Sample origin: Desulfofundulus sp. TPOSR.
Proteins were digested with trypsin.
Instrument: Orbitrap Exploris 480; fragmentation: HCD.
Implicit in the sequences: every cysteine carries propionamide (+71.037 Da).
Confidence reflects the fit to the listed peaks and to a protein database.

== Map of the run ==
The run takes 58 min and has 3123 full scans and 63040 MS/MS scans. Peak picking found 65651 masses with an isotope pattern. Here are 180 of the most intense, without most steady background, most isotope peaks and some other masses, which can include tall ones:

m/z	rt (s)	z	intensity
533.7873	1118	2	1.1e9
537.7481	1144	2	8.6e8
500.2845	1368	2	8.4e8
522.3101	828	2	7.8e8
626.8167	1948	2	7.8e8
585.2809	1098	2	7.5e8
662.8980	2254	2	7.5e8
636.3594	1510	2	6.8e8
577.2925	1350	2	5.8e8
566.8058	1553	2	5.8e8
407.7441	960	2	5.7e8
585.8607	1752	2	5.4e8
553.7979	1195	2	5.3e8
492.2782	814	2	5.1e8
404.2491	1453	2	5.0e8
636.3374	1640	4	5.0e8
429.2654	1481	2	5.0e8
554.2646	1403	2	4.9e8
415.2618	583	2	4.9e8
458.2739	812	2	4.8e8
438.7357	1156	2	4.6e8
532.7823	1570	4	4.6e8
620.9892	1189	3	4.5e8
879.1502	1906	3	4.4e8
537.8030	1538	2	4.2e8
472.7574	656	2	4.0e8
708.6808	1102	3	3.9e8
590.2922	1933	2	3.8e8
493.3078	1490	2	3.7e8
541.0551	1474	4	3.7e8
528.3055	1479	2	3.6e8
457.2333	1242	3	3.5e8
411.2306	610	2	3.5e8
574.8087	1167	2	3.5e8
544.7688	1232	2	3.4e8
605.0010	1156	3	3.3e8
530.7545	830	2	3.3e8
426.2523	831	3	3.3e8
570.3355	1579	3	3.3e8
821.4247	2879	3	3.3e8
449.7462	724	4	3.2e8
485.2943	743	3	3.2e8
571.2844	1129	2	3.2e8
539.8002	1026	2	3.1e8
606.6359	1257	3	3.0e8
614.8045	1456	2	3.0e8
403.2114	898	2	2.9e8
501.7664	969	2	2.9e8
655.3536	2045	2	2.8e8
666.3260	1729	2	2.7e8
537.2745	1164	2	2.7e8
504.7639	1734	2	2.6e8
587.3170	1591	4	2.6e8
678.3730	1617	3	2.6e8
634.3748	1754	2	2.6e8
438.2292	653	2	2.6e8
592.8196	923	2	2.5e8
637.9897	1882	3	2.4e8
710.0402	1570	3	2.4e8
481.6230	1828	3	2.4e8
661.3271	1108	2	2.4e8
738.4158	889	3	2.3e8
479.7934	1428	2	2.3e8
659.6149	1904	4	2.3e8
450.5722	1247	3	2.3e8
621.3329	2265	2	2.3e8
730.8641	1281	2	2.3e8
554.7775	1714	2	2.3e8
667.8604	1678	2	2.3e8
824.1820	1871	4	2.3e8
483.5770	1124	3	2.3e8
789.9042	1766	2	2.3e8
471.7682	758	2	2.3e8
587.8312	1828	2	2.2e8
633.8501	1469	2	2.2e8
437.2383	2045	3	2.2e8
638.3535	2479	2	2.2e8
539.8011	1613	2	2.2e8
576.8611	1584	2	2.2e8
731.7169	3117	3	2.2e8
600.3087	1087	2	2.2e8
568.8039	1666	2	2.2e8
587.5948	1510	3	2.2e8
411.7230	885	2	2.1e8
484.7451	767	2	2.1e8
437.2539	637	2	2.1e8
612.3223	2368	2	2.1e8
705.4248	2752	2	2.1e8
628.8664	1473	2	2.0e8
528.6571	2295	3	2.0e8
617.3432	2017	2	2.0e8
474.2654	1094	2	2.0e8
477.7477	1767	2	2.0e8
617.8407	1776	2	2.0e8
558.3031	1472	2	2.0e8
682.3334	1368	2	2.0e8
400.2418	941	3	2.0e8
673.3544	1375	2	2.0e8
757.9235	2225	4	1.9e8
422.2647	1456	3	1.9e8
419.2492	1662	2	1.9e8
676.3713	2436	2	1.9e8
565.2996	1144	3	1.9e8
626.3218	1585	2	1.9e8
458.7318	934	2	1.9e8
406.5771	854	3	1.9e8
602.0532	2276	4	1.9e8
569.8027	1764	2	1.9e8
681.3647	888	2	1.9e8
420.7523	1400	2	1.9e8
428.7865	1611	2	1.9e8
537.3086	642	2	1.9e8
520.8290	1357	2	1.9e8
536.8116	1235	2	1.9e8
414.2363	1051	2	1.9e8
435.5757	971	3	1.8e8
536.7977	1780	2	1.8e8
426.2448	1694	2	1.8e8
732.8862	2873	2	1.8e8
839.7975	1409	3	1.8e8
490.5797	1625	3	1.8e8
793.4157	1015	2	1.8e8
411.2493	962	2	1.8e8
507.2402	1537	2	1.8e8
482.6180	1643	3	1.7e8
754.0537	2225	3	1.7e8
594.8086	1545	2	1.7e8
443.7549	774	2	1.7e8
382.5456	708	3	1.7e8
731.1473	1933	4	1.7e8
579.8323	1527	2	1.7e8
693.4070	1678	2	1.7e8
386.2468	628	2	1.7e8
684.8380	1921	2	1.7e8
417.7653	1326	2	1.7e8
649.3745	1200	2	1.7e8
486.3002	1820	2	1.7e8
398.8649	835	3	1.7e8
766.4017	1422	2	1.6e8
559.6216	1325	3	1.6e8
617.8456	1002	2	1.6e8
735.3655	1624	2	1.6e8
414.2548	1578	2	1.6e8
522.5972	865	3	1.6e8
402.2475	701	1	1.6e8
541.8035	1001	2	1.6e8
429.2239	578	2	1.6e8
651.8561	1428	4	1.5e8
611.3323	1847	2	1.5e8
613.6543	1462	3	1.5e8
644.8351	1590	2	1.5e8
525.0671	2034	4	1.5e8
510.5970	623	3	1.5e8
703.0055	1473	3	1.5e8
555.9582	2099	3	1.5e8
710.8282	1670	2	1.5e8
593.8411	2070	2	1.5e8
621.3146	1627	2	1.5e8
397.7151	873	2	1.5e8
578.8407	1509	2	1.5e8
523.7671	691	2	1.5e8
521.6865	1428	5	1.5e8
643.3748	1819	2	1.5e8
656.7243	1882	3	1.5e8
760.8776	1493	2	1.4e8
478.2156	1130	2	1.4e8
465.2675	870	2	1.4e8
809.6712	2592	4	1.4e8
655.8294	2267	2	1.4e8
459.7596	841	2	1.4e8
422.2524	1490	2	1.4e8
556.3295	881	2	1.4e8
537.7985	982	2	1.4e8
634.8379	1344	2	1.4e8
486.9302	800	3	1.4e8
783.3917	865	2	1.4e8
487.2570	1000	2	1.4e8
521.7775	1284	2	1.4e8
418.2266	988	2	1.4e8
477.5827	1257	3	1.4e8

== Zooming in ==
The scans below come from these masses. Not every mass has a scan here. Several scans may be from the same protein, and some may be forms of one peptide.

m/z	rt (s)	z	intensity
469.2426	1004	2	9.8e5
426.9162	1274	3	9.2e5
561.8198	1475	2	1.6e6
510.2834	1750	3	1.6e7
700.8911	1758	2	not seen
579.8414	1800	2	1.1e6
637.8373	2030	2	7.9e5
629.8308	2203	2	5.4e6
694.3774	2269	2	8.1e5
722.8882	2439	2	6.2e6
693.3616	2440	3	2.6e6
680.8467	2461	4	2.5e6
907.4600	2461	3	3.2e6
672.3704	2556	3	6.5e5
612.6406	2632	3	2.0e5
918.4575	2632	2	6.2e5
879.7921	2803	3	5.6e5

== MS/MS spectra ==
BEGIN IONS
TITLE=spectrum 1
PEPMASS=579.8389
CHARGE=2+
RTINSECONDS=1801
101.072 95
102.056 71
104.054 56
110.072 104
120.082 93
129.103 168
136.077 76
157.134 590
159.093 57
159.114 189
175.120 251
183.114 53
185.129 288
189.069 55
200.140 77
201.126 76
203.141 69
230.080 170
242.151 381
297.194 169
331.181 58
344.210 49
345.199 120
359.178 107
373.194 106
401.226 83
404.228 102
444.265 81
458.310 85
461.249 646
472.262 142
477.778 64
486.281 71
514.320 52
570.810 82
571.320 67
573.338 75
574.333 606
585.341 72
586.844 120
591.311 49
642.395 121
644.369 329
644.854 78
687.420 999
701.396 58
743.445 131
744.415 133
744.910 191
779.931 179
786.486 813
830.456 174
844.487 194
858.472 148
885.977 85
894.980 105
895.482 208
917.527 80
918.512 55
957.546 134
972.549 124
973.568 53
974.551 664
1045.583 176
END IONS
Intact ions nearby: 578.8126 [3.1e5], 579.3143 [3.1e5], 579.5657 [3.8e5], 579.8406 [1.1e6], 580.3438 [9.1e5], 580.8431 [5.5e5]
Likeliest peptide: LAGMVLIGTGAR
P(correct): 99%
Protein: Pimeloyl-ACP methyl ester carboxylesterase (SAMN02745219_00895, A0A1M6DFB6, Desulfofundulus thermosubterraneus)
Fragment ions: 104.054 imm(M); 157.134 a2; 175.120 y1; 185.129 b2; 189.069 internal GM; 242.151 b3; 344.210 y7^2; 345.199 a4; 359.178 internal AGMV; 373.194 b4; 401.226 internal GMVL; 404.228 y4; 444.265 a5; 461.249 y5; 472.262 b5; 571.320 prec-17^2; 574.333 y6; 585.341 b6; 687.420 y7; 786.486 y8; 917.527 y9; 974.551 y10; 1045.583 y11

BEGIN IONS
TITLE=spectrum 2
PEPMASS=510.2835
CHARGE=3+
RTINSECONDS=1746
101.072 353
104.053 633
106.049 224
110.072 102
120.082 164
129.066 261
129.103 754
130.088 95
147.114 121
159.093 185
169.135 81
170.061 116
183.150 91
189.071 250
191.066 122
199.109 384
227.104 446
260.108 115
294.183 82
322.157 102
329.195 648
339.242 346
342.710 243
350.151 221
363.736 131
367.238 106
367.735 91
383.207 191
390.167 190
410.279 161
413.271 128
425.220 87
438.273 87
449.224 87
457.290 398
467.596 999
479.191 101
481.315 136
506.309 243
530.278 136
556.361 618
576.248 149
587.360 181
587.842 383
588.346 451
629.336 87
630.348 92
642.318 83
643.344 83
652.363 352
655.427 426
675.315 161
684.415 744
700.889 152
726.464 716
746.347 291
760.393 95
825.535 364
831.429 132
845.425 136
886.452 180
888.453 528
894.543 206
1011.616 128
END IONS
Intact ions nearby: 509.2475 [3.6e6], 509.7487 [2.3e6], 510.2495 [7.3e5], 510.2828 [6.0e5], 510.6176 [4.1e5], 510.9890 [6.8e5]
Likeliest peptide: GAPEYWVAVVKPGR
P(correct): 99%
Protein: Large ribosomal subunit protein uL16 (rplP, A0A1M6G8I8, Desulfofundulus thermosubterraneus)
Fragment ions: 101.072 a2; 129.066 b2; 159.093 imm(W); 329.195 y3; 363.736 y7^2; 390.167 internal PEY; 413.271 y8^2; 457.290 y4; 467.596 y12^3; 479.191 internal EYW; 506.309 y9^2; 556.361 y5; 576.248 internal PEYW; 587.842 y10^2; 588.346 y10^2+i; 652.363 y11^2; 655.427 y6; 675.315 internal PEYWV; 700.889 y12^2; 726.464 y7; 825.535 y8; 1011.616 y9

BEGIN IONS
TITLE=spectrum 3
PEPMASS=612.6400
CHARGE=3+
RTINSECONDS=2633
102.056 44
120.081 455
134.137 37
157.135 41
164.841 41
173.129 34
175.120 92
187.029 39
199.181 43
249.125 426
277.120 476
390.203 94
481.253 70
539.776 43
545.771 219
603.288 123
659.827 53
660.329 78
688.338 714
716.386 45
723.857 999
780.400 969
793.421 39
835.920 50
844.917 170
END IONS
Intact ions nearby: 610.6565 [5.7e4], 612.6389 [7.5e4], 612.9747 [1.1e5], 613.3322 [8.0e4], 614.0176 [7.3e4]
Likeliest peptide: FELAGIDEEVAREAMR
P(correct): 99%
Protein: Large ribosomal subunit protein uL16 (rplP, A0A1M6G8I8, Desulfofundulus thermosubterraneus)
Fragment ions: 102.056 imm(E); 120.081 imm(F); 175.120 y1; 249.125 a2; 277.120 b2; 390.203 b3; 481.253 y8^2; 545.771 y9^2; 603.288 y10^2; 659.827 y11^2; 660.329 y11^2+i; 688.338 y12^2; 723.857 y13^2; 780.400 y14^2; 835.920 y15-18^2; 844.917 y15^2

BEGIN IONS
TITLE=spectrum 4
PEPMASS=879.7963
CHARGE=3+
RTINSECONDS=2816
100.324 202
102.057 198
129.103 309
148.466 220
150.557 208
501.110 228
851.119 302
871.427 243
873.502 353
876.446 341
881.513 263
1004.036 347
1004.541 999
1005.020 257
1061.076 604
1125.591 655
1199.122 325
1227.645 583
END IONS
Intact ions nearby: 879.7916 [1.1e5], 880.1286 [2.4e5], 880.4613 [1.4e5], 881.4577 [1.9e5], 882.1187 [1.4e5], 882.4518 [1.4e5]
Likeliest peptide: no reliable match

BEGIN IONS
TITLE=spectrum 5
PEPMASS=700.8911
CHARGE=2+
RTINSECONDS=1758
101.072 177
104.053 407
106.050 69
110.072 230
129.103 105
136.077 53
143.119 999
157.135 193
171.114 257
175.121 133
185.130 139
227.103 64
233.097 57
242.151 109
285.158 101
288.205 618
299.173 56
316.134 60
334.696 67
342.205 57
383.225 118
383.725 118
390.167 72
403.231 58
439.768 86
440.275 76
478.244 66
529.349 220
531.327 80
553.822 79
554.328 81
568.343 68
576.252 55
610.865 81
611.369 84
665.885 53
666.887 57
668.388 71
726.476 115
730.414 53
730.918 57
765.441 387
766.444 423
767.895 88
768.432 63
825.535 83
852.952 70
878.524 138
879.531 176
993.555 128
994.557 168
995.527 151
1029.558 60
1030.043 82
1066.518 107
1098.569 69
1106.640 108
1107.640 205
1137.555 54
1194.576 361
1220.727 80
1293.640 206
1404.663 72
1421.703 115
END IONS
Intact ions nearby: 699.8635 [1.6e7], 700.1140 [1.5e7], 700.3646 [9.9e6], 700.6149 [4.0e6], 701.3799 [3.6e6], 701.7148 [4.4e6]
Likeliest peptide: PEYWVAVVKPGR
P(correct): 45%
Protein: Large ribosomal subunit protein uL16 (rplP, A0A1M6G8I8, Desulfofundulus thermosubterraneus), if the peptide is right
Fragment ions: 136.077 imm(Y); 175.121 y1; 227.103 b2; 390.167 b3; 576.252 b4; 726.476 y7; 825.535 y8

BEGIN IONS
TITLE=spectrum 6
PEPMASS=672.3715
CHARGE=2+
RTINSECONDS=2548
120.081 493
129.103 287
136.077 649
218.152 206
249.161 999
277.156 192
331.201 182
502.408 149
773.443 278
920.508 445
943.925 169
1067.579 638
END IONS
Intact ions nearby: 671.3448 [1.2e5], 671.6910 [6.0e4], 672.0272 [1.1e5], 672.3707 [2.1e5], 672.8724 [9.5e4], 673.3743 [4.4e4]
Likeliest peptide: YIFFETLVSPK
P(correct): 90%
Protein: Zinc transport system substrate-binding protein (SAMN02745219_02043, A0A1M6HM04, Desulfofundulus thermosubterraneus)
Fragment ions: 120.081 imm(F); 129.103 y1-18; 136.077 imm(Y); 249.161 a2; 277.156 b2; 331.201 y3; 773.443 y7; 920.508 y8; 1067.579 y9

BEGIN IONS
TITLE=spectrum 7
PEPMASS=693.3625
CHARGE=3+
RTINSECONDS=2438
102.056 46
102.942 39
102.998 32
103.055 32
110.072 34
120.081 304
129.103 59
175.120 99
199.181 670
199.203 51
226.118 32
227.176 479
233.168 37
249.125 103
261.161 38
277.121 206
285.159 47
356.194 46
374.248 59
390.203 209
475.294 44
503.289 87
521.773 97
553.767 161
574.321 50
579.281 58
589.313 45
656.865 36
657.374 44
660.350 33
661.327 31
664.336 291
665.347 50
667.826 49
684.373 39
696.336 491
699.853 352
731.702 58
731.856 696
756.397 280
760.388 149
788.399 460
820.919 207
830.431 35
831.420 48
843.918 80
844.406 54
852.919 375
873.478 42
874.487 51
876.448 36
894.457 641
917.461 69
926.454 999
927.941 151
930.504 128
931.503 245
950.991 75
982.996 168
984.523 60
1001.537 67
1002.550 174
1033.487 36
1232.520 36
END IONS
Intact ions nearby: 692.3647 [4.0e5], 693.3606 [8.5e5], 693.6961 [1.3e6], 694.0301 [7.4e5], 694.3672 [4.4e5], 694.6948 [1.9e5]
Likeliest peptide: ILFELAGIDEEVAREAM(ox)R
P(correct): 99%
Protein: Large ribosomal subunit protein uL16 (rplP, A0A1M6G8I8, Desulfofundulus thermosubterraneus)
Fragment ions: 102.056 imm(E); 120.081 imm(F); 175.120 y1; 199.181 a2; 227.176 b2; 233.168 internal LF-28; 249.125 internal FE-28; 261.161 internal LF; 277.121 internal FE; 374.248 b3; 390.203 internal LFE; 475.294 a4; 503.289 b4; 521.773 y9-64^2; 553.767 y9^2; 664.336 y12-64^2; 667.826 y11^2; 696.336 y12^2; 699.853 y13-64^2; 731.856 y13^2; 756.397 y14-64^2; 788.399 y14^2; 820.919 y15-64^2; 830.431 y7-18; 831.420 y7-17; 843.918 y15-18^2; 844.406 y15-17^2; 852.919 y15^2; 894.457 y16-64^2; 926.454 y16^2; 950.991 y17-64^2; 982.996 y17^2

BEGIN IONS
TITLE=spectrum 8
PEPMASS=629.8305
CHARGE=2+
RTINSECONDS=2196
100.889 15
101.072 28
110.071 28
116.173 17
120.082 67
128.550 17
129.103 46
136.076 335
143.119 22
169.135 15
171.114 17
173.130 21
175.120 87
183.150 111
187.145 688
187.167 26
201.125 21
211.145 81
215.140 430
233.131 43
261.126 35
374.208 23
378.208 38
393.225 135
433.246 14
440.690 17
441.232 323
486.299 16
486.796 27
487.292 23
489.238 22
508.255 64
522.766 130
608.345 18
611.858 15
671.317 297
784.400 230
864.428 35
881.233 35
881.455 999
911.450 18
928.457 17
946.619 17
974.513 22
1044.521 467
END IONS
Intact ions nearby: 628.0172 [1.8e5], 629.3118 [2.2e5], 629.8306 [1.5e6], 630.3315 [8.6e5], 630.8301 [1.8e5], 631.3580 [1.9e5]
Likeliest peptide: TIYPLYDFAR
P(correct): 99%
Protein: Zinc transport system substrate-binding protein (SAMN02745219_02043, A0A1M6HM04, Desulfofundulus thermosubterraneus)
Fragment ions: 120.082 imm(F); 136.076 imm(Y); 175.120 y1; 183.150 internal PL-28; 187.145 a2; 211.145 internal PL; 215.140 b2; 233.131 internal YP-28; 261.126 internal YP; 374.208 internal IYP; 378.208 b3; 393.225 y3; 441.232 y7^2; 487.292 internal IYPL; 489.238 internal PLYD; 508.255 y4; 522.766 y8^2; 671.317 y5; 784.400 y6; 864.428 y7-17; 881.455 y7; 1044.521 y8

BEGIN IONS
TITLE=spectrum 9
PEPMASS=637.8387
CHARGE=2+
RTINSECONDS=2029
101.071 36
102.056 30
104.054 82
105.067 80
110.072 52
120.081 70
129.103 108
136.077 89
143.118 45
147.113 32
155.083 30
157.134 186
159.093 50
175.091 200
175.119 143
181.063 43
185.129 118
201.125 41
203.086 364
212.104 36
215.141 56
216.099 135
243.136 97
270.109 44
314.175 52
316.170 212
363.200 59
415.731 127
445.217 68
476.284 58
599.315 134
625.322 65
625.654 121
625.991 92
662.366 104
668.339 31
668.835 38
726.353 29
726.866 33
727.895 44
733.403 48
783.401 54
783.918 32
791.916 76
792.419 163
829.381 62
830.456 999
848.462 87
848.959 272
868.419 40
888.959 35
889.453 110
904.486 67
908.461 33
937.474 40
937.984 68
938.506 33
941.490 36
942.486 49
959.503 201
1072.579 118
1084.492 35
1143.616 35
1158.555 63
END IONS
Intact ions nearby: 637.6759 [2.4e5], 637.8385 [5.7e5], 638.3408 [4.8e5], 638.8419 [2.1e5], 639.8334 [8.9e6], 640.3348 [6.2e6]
Likeliest peptide: MALEPAWITSR
P(correct): 90%
Protein: Large ribosomal subunit protein uL16 (rplP, A0A1M6G8I8, Desulfofundulus thermosubterraneus)
Fragment ions: 102.056 imm(E); 104.054 imm(M); 157.134 internal AL-28; 159.093 imm(W); 175.091 a2; 175.119 y1; 185.129 internal AL; 203.086 b2; 215.141 internal IT; 243.136 internal LE; 314.175 internal ALE; 316.170 b3; 363.200 y3; 415.731 y7^2; 445.217 b4; 476.284 y4; 662.366 y5; 733.403 y6; 830.456 y7; 941.490 y8-18; 959.503 y8; 1072.579 y9; 1143.616 y10

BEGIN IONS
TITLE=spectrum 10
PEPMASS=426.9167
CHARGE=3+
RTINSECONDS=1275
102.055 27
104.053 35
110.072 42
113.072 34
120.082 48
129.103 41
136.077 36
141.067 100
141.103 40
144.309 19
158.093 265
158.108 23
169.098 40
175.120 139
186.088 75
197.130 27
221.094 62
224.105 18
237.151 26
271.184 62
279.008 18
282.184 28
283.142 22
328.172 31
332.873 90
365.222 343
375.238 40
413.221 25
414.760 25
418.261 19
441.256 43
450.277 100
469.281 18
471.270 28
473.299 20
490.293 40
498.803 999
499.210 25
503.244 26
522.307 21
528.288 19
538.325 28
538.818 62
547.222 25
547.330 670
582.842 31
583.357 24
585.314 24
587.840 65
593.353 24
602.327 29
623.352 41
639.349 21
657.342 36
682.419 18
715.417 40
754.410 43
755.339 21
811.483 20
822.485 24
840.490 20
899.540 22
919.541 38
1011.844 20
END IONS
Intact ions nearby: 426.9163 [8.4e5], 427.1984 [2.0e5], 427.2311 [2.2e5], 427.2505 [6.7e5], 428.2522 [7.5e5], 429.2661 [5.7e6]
Likeliest peptide: NAPPALLEAARR
P(correct): 99%
Protein: Pimeloyl-ACP methyl ester carboxylesterase (SAMN02745219_00895, A0A1M6DFB6, Desulfofundulus thermosubterraneus)
Fragment ions: 102.055 imm(E); 141.103 internal AP-28; 158.093 a2; 169.098 internal AP; 175.120 y1; 186.088 b2; 237.151 y4^2; 282.184 internal PAL; 283.142 b3; 332.873 y9^3; 365.222 y10^3; 414.760 y7^2; 450.277 y8^2; 473.299 y4; 490.293 y9-17^2; 498.803 y9^2; 538.325 y10-18^2; 538.818 y10-17^2; 547.330 y10^2; 582.842 y11^2; 585.314 y5-17; 602.327 y5; 715.417 y6; 811.483 y7-17; 899.540 y8

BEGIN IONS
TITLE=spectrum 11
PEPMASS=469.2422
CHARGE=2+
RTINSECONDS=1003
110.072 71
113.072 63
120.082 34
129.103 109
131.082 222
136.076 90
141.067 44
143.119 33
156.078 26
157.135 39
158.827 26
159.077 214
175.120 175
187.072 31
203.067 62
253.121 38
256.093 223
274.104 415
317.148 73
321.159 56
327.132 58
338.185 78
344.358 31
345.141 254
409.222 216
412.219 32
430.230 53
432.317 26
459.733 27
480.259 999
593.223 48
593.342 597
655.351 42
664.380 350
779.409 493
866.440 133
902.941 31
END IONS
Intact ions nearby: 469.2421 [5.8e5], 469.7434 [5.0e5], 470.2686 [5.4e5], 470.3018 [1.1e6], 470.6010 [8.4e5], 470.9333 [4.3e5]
Likeliest peptide: ASDAIAAYR
P(correct): 99%
Protein: Pimeloyl-ACP methyl ester carboxylesterase (SAMN02745219_00895, A0A1M6DFB6, Desulfofundulus thermosubterraneus)
Fragment ions: 131.082 a2; 136.076 imm(Y); 141.067 b2-18; 159.077 b2; 175.120 y1; 187.072 internal DA; 203.067 internal SD; 256.093 b3-18; 274.104 b3; 317.148 a4; 321.159 y2-17; 327.132 b4-18; 338.185 y2; 345.141 b4; 409.222 y3; 480.259 y4; 593.342 y5; 664.380 y6; 779.409 y7; 866.440 y8

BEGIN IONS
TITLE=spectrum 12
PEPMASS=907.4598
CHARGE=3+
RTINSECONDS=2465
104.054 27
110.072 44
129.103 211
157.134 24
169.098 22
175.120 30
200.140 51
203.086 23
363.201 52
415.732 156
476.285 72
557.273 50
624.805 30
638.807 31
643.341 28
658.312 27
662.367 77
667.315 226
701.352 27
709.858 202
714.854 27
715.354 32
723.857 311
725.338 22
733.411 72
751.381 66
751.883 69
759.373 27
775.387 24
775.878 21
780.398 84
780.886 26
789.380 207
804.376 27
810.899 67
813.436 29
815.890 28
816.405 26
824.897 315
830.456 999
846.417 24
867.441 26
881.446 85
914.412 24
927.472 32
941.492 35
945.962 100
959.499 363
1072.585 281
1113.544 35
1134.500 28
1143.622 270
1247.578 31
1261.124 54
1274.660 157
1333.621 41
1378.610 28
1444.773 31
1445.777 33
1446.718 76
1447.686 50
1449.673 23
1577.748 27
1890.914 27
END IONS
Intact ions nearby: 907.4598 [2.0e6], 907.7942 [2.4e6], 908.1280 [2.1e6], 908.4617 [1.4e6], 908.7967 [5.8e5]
Compared with scan 9, the neutral mass is about 1445.69 Da heavier. Shared peaks include that scan's y3, y4, y5, y7, y7^2, y8, y9 and y10. Shifted by that mass: scan 9's b4 to 1890.914 (b18 here).
Likeliest peptide: AKGGTEVHFGEYGLMALEPAWITSR
P(correct): 99%
Protein: Large ribosomal subunit protein uL16 (rplP, A0A1M6G8I8, Desulfofundulus thermosubterraneus)
Fragment ions: 104.054 imm(M); 110.072 imm(H); 169.098 internal PA; 175.120 y1; 200.140 b2; 203.086 internal MA; 363.201 y3; 415.732 y7^2; 476.285 y4; 557.273 b11^2; 638.807 b12^2; 643.341 b7; 658.312 b13-18^2; 662.367 y5; 667.315 b13^2; 714.854 b14-18^2; 715.354 b14-18^2+i; 723.857 b14^2; 780.398 b8; 789.380 b15^2; 813.436 y7-17; 815.890 b16-18^2; 824.897 b16^2; 830.456 y7; 881.446 b17^2; 927.472 b9; 941.492 y8-18; 945.962 b18^2; 959.499 y8; 1072.585 y9; 1113.544 b11; 1143.622 y10; 1261.124 y23^2; 1274.660 y11; 1333.621 b13; 1444.773 y13; 1445.777 y13+i; 1446.718 b14; 1577.748 b15; 1890.914 b18

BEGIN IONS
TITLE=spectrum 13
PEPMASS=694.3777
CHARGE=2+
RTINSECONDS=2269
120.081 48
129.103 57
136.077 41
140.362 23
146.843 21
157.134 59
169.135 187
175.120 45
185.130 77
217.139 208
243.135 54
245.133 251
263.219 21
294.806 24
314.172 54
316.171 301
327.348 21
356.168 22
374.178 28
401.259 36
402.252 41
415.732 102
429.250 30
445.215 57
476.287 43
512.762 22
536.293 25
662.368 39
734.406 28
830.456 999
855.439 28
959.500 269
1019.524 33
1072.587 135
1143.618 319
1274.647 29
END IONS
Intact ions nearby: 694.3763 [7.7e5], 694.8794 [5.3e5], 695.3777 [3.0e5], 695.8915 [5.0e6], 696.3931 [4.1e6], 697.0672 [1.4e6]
Compared with scan 9, this peptide measures about 113.08 Da heavier. Shared peaks include that scan's y1, y4, y5, y7, y7^2, y8, y9 and y10. Shifted by that mass: that scan's b2 to 316.171 (b3 here), b3 to 429.250 (b4 here).
Likeliest peptide: LMALEPAWITSR
P(correct): 99%
Protein: Large ribosomal subunit protein uL16 (rplP, A0A1M6G8I8, Desulfofundulus thermosubterraneus)
Fragment ions: 157.134 internal AL-28; 175.120 y1; 185.130 internal AL; 217.139 a2; 243.135 internal LE; 245.133 b2; 314.172 internal ALE; 316.171 b3; 401.259 a4; 415.732 y7^2; 429.250 b4; 445.215 internal MALE; 476.287 y4; 662.368 y5; 830.456 y7; 959.500 y8; 1072.587 y9; 1143.618 y10; 1274.647 y11

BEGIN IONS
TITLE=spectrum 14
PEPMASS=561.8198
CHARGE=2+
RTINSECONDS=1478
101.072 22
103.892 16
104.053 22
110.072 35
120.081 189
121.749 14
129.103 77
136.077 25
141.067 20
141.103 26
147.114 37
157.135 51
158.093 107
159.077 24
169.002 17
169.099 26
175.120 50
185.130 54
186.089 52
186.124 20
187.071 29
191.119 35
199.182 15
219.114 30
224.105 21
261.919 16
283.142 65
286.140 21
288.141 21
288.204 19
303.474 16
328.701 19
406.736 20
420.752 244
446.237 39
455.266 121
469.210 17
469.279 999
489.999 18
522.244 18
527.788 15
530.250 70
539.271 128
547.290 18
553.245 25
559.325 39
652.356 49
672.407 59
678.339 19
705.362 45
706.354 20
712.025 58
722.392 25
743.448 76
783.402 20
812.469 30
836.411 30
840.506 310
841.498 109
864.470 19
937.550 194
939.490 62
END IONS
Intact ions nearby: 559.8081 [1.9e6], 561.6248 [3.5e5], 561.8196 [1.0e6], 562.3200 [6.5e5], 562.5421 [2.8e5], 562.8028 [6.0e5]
Against scan 10, the neutral mass is about 156.10 Da lighter. Shared peaks include that scan's b2, b3 and y1. Moved by the same mass, divided by the ion's charge: scan 10's y6 to 559.325 (y5 here), y8 to 743.448 (y7 here), y9^2 to 420.752 (y8^2 here), y10^2 to 469.279 (y9^2 here).
Likeliest peptide: NAPPALLEAAR
P(correct): 99%
Protein: Pimeloyl-ACP methyl ester carboxylesterase (SAMN02745219_00895, A0A1M6DFB6, Desulfofundulus thermosubterraneus)
Fragment ions: 141.103 internal AP-28; 157.135 internal AL-28; 158.093 a2; 169.099 internal AP; 175.120 y1; 185.130 internal AL; 186.089 b2; 283.142 b3; 420.752 y8^2; 446.237 y4; 469.279 y9^2; 547.290 b6-17; 559.325 y5; 672.407 y6; 743.448 y7; 840.506 y8; 937.550 y9

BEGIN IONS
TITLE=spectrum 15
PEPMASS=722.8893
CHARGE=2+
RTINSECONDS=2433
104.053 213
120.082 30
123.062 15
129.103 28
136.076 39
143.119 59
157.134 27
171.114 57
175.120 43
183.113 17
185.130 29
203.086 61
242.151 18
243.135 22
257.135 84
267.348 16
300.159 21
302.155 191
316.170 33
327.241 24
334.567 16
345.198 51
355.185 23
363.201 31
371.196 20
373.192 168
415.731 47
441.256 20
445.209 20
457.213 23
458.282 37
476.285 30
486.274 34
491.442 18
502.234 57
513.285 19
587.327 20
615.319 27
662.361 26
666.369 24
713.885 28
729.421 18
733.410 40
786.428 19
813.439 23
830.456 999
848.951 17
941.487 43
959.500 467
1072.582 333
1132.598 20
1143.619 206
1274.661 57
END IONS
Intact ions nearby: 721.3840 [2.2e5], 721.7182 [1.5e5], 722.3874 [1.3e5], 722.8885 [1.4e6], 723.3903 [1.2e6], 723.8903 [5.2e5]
Against scan 13, the neutral mass is about 57.02 Da heavier. Shared peaks include scan 13's y4, y5, y7, y7^2, y8, y9, y10 and y11. Moved by the same mass: that scan's b2 to 302.155 (b3 here), b3 to 373.192 (b4 here), b4 to 486.274 (b5 here).
Likeliest peptide: GLMALEPAWITSR
P(correct): 99%
Protein: Large ribosomal subunit protein uL16 (rplP, A0A1M6G8I8, Desulfofundulus thermosubterraneus)
Fragment ions: 104.053 imm(M); 143.119 a2; 157.134 internal AL-28; 171.114 b2; 175.120 y1; 185.130 internal AL; 203.086 internal MA; 243.135 internal LE; 302.155 b3; 316.170 internal LMA; 345.198 a4; 355.185 b4-18; 363.201 y3; 373.192 b4; 415.731 y7^2; 458.282 a5; 476.285 y4; 486.274 b5; 587.327 a6; 615.319 b6; 662.361 y5; 713.885 prec-18^2; 733.410 y6; 830.456 y7; 941.487 y8-18; 959.500 y8; 1072.582 y9; 1143.619 y10; 1274.661 y11

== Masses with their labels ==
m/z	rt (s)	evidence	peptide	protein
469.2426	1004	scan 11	ASDAIAAYR	Pimeloyl-ACP methyl ester carboxylesterase (A0A1M6DFB6)
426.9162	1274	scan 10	NAPPALLEAARR	Pimeloyl-ACP methyl ester carboxylesterase (A0A1M6DFB6)
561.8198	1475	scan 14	NAPPALLEAAR	Pimeloyl-ACP methyl ester carboxylesterase (A0A1M6DFB6)
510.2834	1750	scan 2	GAPEYWVAVVKPGR	rplP
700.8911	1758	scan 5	PEYWVAVVKPGR (only a guess)	rplP, if the peptide is right
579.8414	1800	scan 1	LAGMVLIGTGAR	Pimeloyl-ACP methyl ester carboxylesterase (A0A1M6DFB6)
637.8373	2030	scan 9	MALEPAWITSR	rplP
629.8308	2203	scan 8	TIYPLYDFAR	Zinc transport system substrate-binding protein (A0A1M6HM04)
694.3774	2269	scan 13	LMALEPAWITSR	rplP
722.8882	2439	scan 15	GLMALEPAWITSR	rplP
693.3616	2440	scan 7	ILFELAGIDEEVAREAM(ox)R	rplP
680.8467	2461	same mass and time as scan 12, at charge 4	AKGGTEVHFGEYGLMALEPAWITSR	rplP
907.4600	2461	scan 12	AKGGTEVHFGEYGLMALEPAWITSR	rplP
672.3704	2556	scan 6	YIFFETLVSPK	Zinc transport system substrate-binding protein (A0A1M6HM04)
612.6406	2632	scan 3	FELAGIDEEVAREAMR	rplP
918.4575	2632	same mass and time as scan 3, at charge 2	FELAGIDEEVAREAMR	rplP
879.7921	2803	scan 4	unknown	-

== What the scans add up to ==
- Scans 1, 10, 11 and 14: 4 peptides of Pimeloyl-ACP methyl ester carboxylesterase (SAMN02745219_00895, A0A1M6DFB6, Desulfofundulus thermosubterraneus). These scans cover residues 68-76, 114-125 and 153-164 of its 267 residues.
- Scans 2, 3, 7, 9, 12, 13 and 15: 7 peptides of Large ribosomal subunit protein uL16 (rplP, A0A1M6G8I8, Desulfofundulus thermosubterraneus). These scans cover residues 22-46 and 89-120 of its 142 residues. Scan 5 may belong here too.
- Scans 6 and 8: 2 peptides of Zinc transport system substrate-binding protein (SAMN02745219_02043, A0A1M6HM04, Desulfofundulus thermosubterraneus). These scans cover residues 40-49 and 256-266 of its 318 residues.